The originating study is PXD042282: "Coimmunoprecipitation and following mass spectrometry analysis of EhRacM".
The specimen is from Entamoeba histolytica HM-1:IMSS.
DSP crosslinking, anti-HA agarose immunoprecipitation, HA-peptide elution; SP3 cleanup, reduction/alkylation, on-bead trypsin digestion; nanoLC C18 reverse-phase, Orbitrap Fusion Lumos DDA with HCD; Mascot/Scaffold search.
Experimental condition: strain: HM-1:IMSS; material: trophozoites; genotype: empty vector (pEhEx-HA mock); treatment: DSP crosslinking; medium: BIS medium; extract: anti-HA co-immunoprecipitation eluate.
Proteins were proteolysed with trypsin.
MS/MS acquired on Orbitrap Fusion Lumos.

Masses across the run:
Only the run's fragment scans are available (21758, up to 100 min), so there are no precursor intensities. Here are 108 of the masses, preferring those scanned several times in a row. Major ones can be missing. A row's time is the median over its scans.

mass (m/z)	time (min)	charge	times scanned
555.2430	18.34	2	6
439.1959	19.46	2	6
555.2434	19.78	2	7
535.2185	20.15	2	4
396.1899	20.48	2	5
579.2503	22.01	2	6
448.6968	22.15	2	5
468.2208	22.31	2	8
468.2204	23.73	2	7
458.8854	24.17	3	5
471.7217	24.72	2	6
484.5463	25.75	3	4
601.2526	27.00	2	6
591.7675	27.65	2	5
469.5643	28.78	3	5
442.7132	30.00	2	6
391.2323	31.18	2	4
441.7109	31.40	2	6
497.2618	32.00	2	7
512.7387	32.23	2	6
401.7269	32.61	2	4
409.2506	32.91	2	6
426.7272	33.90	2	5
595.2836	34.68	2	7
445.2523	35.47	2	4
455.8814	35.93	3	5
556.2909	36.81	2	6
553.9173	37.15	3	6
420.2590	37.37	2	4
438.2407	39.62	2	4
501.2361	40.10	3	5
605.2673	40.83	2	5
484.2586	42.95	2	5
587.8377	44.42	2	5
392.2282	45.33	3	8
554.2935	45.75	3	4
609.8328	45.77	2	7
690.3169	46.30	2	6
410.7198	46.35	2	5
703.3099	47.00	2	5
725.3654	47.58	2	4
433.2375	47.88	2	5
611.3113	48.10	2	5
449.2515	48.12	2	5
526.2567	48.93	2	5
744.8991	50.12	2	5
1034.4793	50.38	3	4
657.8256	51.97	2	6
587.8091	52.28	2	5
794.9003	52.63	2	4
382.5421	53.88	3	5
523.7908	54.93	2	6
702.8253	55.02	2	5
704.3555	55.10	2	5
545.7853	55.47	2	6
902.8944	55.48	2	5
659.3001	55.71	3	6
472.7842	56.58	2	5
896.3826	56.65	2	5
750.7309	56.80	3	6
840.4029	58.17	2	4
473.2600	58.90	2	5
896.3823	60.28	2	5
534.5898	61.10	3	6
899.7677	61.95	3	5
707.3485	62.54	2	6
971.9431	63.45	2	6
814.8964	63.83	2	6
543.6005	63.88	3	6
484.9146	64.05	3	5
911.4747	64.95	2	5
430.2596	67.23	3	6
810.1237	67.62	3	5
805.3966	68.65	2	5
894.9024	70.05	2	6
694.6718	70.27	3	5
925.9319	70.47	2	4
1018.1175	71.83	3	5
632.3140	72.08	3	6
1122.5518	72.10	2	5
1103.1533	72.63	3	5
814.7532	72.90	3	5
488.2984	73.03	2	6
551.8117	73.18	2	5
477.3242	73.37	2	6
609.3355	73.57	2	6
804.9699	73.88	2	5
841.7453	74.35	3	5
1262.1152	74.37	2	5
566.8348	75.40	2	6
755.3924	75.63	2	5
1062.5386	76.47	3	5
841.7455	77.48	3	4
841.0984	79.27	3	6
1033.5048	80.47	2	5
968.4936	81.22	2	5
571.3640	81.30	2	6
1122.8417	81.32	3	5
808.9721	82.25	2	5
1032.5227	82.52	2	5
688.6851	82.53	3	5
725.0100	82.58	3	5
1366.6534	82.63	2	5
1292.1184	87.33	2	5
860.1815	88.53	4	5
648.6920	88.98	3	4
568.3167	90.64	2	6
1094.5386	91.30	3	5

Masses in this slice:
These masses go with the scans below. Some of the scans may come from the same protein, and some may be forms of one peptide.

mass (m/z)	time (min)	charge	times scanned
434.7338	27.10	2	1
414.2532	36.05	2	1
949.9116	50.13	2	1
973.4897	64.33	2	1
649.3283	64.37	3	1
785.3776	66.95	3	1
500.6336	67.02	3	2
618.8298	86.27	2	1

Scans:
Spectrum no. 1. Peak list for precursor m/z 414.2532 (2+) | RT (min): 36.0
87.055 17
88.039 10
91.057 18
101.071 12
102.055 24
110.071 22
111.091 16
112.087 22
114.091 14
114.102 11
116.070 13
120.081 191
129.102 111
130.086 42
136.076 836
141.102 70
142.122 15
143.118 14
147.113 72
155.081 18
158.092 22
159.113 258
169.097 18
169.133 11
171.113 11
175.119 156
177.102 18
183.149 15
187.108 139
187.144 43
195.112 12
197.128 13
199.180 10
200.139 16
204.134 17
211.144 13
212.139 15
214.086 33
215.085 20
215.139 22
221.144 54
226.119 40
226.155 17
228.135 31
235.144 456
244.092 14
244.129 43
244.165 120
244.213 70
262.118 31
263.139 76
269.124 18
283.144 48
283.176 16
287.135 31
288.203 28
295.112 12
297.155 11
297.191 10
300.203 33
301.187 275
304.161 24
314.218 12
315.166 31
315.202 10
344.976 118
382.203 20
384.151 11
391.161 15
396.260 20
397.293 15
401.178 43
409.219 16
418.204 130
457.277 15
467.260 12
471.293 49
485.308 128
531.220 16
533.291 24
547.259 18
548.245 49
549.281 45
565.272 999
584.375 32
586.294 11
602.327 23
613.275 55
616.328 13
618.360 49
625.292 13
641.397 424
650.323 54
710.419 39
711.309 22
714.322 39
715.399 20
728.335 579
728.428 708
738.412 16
Annotation: y1 at 147.113; y2 at 244.165; y3 at 301.187; y5 at 485.308; y6 at 584.375; y7 at 641.397; y8 at 728.428; b2 at 187.108; b3 at 244.129; y1-H2O at 129.102; y1-NH3 at 130.086; y2-H2O at 226.155; y3-H2O at 283.176; y4-H2O at 396.260; y8-H2O at 710.419; b2-H2O at 169.097; b3-H2O at 226.119; a2 at 159.113; int. GVA at 228.135; int. SGVA at 315.166
Likeliest peptide: VSGVALGPK (very high)
From: MIT domain protein (EHI_093860, C4LYH7)

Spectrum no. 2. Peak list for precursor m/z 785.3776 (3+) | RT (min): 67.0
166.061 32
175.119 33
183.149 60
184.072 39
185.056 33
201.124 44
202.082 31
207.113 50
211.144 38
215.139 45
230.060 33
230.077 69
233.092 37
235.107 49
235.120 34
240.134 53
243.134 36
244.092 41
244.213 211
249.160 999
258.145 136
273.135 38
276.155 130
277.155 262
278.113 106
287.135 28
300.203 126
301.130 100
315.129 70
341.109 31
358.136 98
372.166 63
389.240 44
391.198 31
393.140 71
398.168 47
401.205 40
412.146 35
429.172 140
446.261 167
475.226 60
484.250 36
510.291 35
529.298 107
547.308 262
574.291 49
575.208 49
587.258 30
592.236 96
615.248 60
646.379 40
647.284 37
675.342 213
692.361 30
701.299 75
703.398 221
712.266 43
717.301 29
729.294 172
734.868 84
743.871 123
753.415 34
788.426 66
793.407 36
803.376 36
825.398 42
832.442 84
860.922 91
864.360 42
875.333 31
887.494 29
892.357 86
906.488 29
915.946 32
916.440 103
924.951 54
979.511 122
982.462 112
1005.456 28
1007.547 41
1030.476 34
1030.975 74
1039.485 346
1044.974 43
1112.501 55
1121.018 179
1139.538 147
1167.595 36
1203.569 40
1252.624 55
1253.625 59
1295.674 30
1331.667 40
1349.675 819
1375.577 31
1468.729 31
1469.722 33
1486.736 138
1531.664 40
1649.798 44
Annotation: y2 at 276.155; y3 at 389.240; y4 at 446.261; y5 at 547.308; y6 at 646.379; y7 at 703.398; y8 at 832.442; y9 at 979.511; y10 at 1139.538; y11 at 1252.624; y12 at 1349.675; y12++ at 675.342; y13 at 1486.736; y13++ at 743.871; y14 at 1649.798; y14++ at 825.398; y15++ at 860.922; y16++ at 924.951; y17++ at 982.462; y18++ at 1039.485; y19++ at 1121.018; b2 at 277.155; b3 at 391.198; y2-H2O at 258.145; y5-H2O at 529.298; y12-H2O at 1331.667; y13-H2O at 1468.729; y13-NH3 at 1469.722; y13-H2O++ at 734.868; y16-H2O++ at 915.946; y16-NH3++ at 916.440; y18-H2O++ at 1030.476; y19-NH3++ at 1112.501; b18-H2O++ at 1030.975; a2 at 249.160; int. PL-CO at 183.149; int. VT at 201.124; int. ND-CO at 202.082; int. AY-CO at 207.113; int. PL at 211.144; int. LE-CO at 215.139; int. ND at 230.077; int. AY at 235.107; int. HP at 235.120; int. LE at 243.134; int. DQ at 244.092; int. YH-CO at 273.135; int. YN at 278.113; int. YH at 301.130; int. DQA at 315.129; int. NDQ at 358.136; int. AYH at 372.166; int. YND at 393.140; int. TGLE at 401.205; int. NDQA at 429.172; int. PLC(cam)FE at 647.284; y11 isotope at 1253.625
Likeliest peptide: IYNDQAYHPLC(cam)FEGVTGLEK (very high)
From: MIT domain protein (EHI_093860, C4LYH7)

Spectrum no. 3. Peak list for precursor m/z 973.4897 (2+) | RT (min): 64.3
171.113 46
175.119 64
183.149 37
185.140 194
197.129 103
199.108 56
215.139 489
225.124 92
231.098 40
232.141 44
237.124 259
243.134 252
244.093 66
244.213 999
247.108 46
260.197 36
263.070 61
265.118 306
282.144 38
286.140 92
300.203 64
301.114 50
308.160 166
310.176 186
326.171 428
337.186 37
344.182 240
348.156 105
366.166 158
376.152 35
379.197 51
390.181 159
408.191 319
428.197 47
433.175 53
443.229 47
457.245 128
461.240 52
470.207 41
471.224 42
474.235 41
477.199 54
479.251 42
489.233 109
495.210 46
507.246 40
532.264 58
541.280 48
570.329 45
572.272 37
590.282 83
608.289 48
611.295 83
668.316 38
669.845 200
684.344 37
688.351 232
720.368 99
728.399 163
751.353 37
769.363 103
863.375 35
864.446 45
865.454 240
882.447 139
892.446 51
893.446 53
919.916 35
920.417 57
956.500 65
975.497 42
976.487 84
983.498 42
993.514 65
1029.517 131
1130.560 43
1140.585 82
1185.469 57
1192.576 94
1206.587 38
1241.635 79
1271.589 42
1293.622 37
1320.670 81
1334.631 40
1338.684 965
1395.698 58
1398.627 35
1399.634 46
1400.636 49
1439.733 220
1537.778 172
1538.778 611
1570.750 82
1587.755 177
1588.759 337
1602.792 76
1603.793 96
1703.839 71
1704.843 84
Annotation: y2 at 310.176; y3 at 457.245; y4 at 570.329; y6 at 728.399; y7 at 865.454; y8 at 993.514; y9 at 1140.585; y10 at 1241.635; y11 at 1338.684; y11++ at 669.845; y12 at 1439.733; y12++ at 720.368; y13 at 1602.792; y14 at 1703.839; b2 at 243.134; b3 at 344.182; b4 at 507.246; b5 at 608.289; y8-H2O at 975.497; y8-NH3 at 976.487; y11-H2O at 1320.670; b2-H2O at 225.124; b3-H2O at 326.171; b4-H2O at 489.233; b5-H2O at 590.282; a2 at 215.139; a4 at 479.251; int. TYT-H2O at 348.156; int. TYT at 366.166; int. PTFQ at 474.235; int. PTFQH at 611.295; int. PTFQHG at 668.316; y13 isotope at 1603.793; y14 isotope at 1704.843
Likeliest peptide: EITYTPTFQHGTIFYK (very high)
From: MIT domain protein (EHI_093860, C4LYH7)
Probably mixed in: GLDM(ox)IETQM(ox)GFPSDELK (2+), giving b2 at 171.113; y2 at 260.197; b3 at 286.140; b4 at 433.175; y6 at 688.351; y8 at 892.446

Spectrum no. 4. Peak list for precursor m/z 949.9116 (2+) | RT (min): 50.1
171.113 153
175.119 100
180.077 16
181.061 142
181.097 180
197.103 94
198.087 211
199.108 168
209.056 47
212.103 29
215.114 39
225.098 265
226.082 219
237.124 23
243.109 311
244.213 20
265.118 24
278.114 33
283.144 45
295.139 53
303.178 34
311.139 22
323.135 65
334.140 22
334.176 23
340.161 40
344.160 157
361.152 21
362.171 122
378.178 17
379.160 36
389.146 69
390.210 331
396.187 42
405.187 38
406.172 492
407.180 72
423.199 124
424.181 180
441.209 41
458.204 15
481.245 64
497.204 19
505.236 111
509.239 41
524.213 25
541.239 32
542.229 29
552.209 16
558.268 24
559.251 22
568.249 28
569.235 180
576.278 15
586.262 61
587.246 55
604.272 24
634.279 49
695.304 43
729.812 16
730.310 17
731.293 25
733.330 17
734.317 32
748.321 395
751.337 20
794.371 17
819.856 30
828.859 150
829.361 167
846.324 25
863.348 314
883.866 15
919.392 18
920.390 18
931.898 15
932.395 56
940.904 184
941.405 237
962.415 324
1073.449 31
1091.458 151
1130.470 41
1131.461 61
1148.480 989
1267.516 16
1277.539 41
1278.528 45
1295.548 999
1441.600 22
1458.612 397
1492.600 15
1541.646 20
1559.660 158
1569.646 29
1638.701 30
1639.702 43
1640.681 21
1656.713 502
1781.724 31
Annotation: y1 at 175.119; y2 at 303.178; y3 at 390.210; y4 at 505.236; y5 at 634.279; y6 at 748.321; y7 at 863.348; y8 at 962.415; y9 at 1091.458; y10 at 1148.480; y11 at 1295.548; y12 at 1458.612; y12++ at 729.812; y13 at 1559.660; y14 at 1656.713; y14++ at 828.859; b2 at 243.109; b3 at 340.161; b4 at 441.209; b5 at 604.272; b6 at 751.337; y6-H2O at 730.310; y6-NH3 at 731.293; y7-NH3 at 846.324; y9-H2O at 1073.449; y10-H2O at 1130.470; y10-NH3 at 1131.461; y11-H2O at 1277.539; y11-NH3 at 1278.528; y13-H2O at 1541.646; y14-H2O at 1638.701; y14-H2O++ at 819.856; b2-H2O at 225.098; b2-NH3 at 226.082; b3-NH3 at 323.135; b4-H2O at 423.199; b4-NH3 at 424.181; b5-H2O at 586.262; b5-NH3 at 587.246; b6-H2O at 733.330; b6-NH3 at 734.317; b8-H2O at 919.392; a2 at 215.114; a5 at 576.278; p-H2O++ at 940.904; p-NH3++ at 941.405; int. PT-CO at 171.113; int. PT-H2O at 181.097; int. PT at 199.108; int. NP at 212.103; int. TY-CO at 237.124; int. TY at 265.118; int. YF-CO at 283.144; int. YF at 311.139; int. FGE at 334.140; int. PTY-H2O at 344.160; int. PTY at 362.171; int. YFGE at 497.204; int. PTYF at 509.239; int. PTYFGE at 695.304; y14++ isotope at 829.361; b8-H2O isotope at 920.390; y14-H2O isotope at 1639.702
Likeliest peptide: QNPTYFGEVDNEDSQR (very high)
From: MIT domain protein (EHI_093860, C4LYH7)

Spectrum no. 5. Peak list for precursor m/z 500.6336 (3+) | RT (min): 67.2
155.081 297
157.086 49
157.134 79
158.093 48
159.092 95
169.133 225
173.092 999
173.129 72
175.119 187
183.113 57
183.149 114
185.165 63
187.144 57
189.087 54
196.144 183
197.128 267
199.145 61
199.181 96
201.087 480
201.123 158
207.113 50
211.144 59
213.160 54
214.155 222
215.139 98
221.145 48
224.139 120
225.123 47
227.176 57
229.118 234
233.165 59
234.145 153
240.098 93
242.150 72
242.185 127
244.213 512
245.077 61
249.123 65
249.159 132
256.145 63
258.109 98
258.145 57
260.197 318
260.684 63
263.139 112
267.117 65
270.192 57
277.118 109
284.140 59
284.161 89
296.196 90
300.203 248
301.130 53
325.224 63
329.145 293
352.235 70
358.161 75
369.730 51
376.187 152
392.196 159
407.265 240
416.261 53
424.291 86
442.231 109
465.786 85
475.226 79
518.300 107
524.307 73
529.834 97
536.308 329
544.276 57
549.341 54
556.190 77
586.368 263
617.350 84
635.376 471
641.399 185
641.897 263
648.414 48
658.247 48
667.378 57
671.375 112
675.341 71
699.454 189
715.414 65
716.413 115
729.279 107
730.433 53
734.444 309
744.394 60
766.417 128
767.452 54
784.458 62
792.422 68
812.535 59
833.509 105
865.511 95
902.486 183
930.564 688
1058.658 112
Annotation: y2 at 260.197; y3 at 407.265; y4 at 536.308; y5 at 635.376; y6 at 734.444; y7 at 833.509; y8 at 930.564; y8++ at 465.786; y9 at 1058.658; y9++ at 529.834; b2 at 201.087; b3 at 329.145; b4 at 442.231; b6 at 667.378; b8 at 865.511; y2-H2O at 242.185; y4-H2O at 518.300; y11-H2O++ at 641.399; y11-NH3++ at 641.897; a2 at 173.092; int. PV-CO at 169.133; int. PV at 197.128; int. VV at 199.145; int. VE-CO at 201.123; int. QI-CO at 214.155; int. VE at 229.118; int. EQ-H2O at 240.098; int. QI at 242.150; int. EF-CO at 249.123; int. EQ at 258.109; int. EF at 277.118; int. PVV at 296.196; int. KPV at 325.224; int. VEF at 376.187; int. KPVV at 424.291; int. PVVVE at 524.307; int. PVVVEF at 671.375
Likeliest peptide: AEQIKPVVVEFLK (very high)
From: MIT domain protein (EHI_093860, C4LYH7)

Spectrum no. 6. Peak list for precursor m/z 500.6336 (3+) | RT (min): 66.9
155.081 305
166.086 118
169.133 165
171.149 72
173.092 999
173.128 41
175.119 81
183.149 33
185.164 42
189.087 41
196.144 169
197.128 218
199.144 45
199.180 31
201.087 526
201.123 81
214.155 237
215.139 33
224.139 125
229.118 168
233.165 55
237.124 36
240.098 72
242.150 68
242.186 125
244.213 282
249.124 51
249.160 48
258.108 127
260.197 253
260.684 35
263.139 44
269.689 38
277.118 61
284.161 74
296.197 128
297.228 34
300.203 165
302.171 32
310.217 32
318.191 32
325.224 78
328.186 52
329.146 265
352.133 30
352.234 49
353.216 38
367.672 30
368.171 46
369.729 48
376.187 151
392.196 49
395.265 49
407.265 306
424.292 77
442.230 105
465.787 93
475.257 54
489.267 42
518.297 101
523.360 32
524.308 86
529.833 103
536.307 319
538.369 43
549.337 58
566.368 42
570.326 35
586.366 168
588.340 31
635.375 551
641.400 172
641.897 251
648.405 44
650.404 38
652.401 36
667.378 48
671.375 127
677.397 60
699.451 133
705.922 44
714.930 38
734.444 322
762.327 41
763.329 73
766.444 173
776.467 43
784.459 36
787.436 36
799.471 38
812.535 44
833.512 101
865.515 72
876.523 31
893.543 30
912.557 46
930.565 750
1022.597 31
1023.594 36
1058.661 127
Same precursor as scan 5 and at about the same time. The peaks in common include scan 5's y4, y5, y6, y7, y8, y8++, y9 and y9++.
Annotation: y2 at 260.197; y3 at 407.265; y4 at 536.307; y5 at 635.375; y5++ at 318.191; y6 at 734.444; y7 at 833.512; y8 at 930.565; y8++ at 465.787; y9 at 1058.661; y9++ at 529.833; y11++ at 650.404; y12++ at 714.930; b2 at 201.087; b3 at 329.146; b4 at 442.230; b5 at 570.326; b6 at 667.378; b7 at 766.444; b8 at 865.515; b12++ at 677.397; y2-H2O at 242.186; y4-H2O at 518.297; y8-H2O at 912.557; y11-H2O++ at 641.400; y11-NH3++ at 641.897; y12-H2O++ at 705.922; a2 at 173.092; int. PV-CO at 169.133; int. VV-CO at 171.149; int. PV at 197.128; int. VV at 199.144; int. VE-CO at 201.123; int. QI-CO at 214.155; int. VE at 229.118; int. EQ-H2O at 240.098; int. QI at 242.150; int. EF-CO at 249.124; int. EQ at 258.108; int. EF at 277.118; int. PVV at 296.197; int. KPV at 325.224; int. VVE at 328.186; int. VEF at 376.187; int. PVVV at 395.265; int. KPVV at 424.292; int. VVEF at 475.257; int. VEFL at 489.267; int. PVVVE at 524.308; int. PVVVEF at 671.375
Likeliest peptide: AEQIKPVVVEFLK (very high)
From: MIT domain protein (EHI_093860, C4LYH7)

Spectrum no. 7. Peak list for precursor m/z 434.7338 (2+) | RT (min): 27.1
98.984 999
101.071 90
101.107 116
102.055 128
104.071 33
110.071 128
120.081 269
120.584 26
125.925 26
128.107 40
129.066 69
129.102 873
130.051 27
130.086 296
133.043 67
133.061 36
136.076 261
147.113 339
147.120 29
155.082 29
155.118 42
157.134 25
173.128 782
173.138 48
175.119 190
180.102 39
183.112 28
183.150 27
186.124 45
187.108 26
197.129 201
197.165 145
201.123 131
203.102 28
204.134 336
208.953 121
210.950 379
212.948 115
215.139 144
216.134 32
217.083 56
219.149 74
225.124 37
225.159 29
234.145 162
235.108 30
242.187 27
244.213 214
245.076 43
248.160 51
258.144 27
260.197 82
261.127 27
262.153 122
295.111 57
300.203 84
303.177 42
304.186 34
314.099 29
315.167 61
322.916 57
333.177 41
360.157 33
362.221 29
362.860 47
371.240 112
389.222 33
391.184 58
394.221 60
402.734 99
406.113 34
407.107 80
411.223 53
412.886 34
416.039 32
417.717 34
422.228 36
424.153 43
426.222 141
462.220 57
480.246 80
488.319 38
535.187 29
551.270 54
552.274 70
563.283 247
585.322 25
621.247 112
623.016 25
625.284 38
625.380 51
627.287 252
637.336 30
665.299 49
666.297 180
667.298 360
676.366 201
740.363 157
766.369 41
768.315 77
Annotation: y1 at 147.113; y2 at 204.134; y3 at 333.177; y4 at 480.246; y5 at 627.287; y6 at 740.363; b2 at 242.187; b3 at 389.222; y1-H2O at 129.102; y1-NH3 at 130.086; y2-H2O at 186.124; y2-NH3 at 187.108; y3-H2O at 315.167; y5-CH4SO at 563.283; y6-CH4SO at 676.366; b2-NH3 at 225.159; a1 at 101.107; p-CH4SO++ at 402.734; p-NH3++ at 426.222; immonium E at 102.055; immonium F at 120.081
Likeliest peptide: KIM(ox)FEGK (very high)
From: MIT domain protein (EHI_093860, C4LYH7)

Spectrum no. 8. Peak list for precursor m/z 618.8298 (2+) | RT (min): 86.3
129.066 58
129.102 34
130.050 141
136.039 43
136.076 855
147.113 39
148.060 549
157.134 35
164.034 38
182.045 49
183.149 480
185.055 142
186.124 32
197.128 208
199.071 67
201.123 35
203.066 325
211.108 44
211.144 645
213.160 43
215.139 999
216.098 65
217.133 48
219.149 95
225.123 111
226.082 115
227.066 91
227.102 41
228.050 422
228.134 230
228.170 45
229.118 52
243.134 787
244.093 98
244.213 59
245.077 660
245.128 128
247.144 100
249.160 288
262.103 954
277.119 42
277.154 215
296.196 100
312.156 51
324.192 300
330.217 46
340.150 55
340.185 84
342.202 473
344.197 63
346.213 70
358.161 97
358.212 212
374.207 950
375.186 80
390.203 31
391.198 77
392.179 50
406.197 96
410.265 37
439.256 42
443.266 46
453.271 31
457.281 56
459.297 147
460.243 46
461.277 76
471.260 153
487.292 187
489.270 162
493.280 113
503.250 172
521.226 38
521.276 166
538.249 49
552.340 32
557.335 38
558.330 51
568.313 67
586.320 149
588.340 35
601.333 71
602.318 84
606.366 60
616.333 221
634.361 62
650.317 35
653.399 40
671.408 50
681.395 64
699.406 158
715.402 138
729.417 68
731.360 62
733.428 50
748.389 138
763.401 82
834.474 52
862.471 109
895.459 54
Annotation: y1 at 148.060; y2 at 262.103; y3 at 375.186; y4 at 538.249; y6 at 748.389; y7 at 895.459; b2 at 243.134; b3 at 342.202; b4 at 489.270; b5 at 586.320; b6 at 699.406; b7 at 862.471; y1-H2O at 130.050; y2-H2O at 244.093; y2-NH3 at 245.077; y3-NH3 at 358.161; y4-NH3 at 521.226; y6-NH3 at 731.360; b2-H2O at 225.123; b3-H2O at 324.192; b4-H2O at 471.260; b5-H2O at 568.313; b6-H2O at 681.395; a2 at 215.139; a4 at 461.277; a5 at 558.330; a6 at 671.408; a7 at 834.474; int. PI-CO at 183.149; int. PI at 211.144; int. IV at 213.160; int. FP-CO at 217.133; int. VF-CO at 219.149; int. IN at 228.134; int. FP at 245.128; int. VF at 247.144; int. IY-CO at 249.160; int. IY at 277.154; int. VFP at 344.197; int. FPI at 358.212; int. PIY at 374.207; int. YIN at 391.198; int. IVFP at 457.281; int. PIYI at 487.292; int. FPIY at 521.276; int. PIYIN at 601.333; immonium Y at 136.076
Likeliest peptide: EIVFPIYINE (very high)
From: MIT domain protein (EHI_093860, C4LYH7)

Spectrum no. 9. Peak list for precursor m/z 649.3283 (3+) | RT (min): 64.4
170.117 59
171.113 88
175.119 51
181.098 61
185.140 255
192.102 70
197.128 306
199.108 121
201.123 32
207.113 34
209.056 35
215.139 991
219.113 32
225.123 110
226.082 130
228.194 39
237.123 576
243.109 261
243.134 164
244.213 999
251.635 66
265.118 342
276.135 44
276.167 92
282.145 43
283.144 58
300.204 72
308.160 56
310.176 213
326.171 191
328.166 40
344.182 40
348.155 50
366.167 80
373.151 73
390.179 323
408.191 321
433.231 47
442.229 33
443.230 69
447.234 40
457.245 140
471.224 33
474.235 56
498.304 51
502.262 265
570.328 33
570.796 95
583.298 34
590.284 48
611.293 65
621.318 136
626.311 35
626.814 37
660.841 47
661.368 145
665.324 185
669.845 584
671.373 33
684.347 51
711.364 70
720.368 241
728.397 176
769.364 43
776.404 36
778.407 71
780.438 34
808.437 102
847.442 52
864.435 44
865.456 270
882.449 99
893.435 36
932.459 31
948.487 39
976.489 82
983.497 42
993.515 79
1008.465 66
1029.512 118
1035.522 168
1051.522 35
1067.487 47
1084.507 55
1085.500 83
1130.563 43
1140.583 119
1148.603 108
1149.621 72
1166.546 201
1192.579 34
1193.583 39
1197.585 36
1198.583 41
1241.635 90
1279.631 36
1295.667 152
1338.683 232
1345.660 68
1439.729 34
The same neutral mass as scan 3, at another charge and at about the same time. The peaks in common include that scan's y7, y8, y9, y10, y11, y11++, y12 and y12++.
Annotation: y2 at 310.176; y3 at 457.245; y4 at 570.328; y5 at 671.373; y6 at 728.397; y7 at 865.456; y7++ at 433.231; y8 at 993.515; y9 at 1140.583; y9++ at 570.796; y10 at 1241.635; y10++ at 621.318; y11 at 1338.683; y11++ at 669.845; y12 at 1439.729; y12++ at 720.368; b2 at 243.134; b3 at 344.182; y6-NH3 at 711.364; y7-H2O at 847.442; y8-NH3 at 976.489; y11-H2O++ at 660.841; b2-H2O at 225.123; b3-H2O at 326.171; b5-H2O at 590.284; a2 at 215.139; int. TYT-H2O at 348.155; int. TYT at 366.167; int. PTFQ at 474.235; int. PTFQH at 611.293
Likeliest peptide: EITYTPTFQHGTIFYK (very high)
From: MIT domain protein (EHI_093860, C4LYH7)

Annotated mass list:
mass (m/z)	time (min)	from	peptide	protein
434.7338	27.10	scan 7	KIM(ox)FEGK	MIT domain protein (C4LYH7)
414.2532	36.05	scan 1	VSGVALGPK	MIT domain protein (C4LYH7)
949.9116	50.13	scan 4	QNPTYFGEVDNEDSQR	MIT domain protein (C4LYH7)
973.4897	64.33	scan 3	EITYTPTFQHGTIFYK	MIT domain protein (C4LYH7)
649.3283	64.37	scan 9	EITYTPTFQHGTIFYK	MIT domain protein (C4LYH7)
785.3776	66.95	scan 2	IYNDQAYHPLC(cam)FEGVTGLEK	MIT domain protein (C4LYH7)
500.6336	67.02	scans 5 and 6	AEQIKPVVVEFLK	MIT domain protein (C4LYH7)
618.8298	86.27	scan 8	EIVFPIYINE	MIT domain protein (C4LYH7)

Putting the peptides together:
- Scans 1, 2, 3, 4, 5, 6, 7, 8 and 9: 7 peptides of MIT domain protein (EHI_093860, C4LYH7). These scans cover residues 431-459, 509-544, 607-613 and 653-671 of its 671 residues.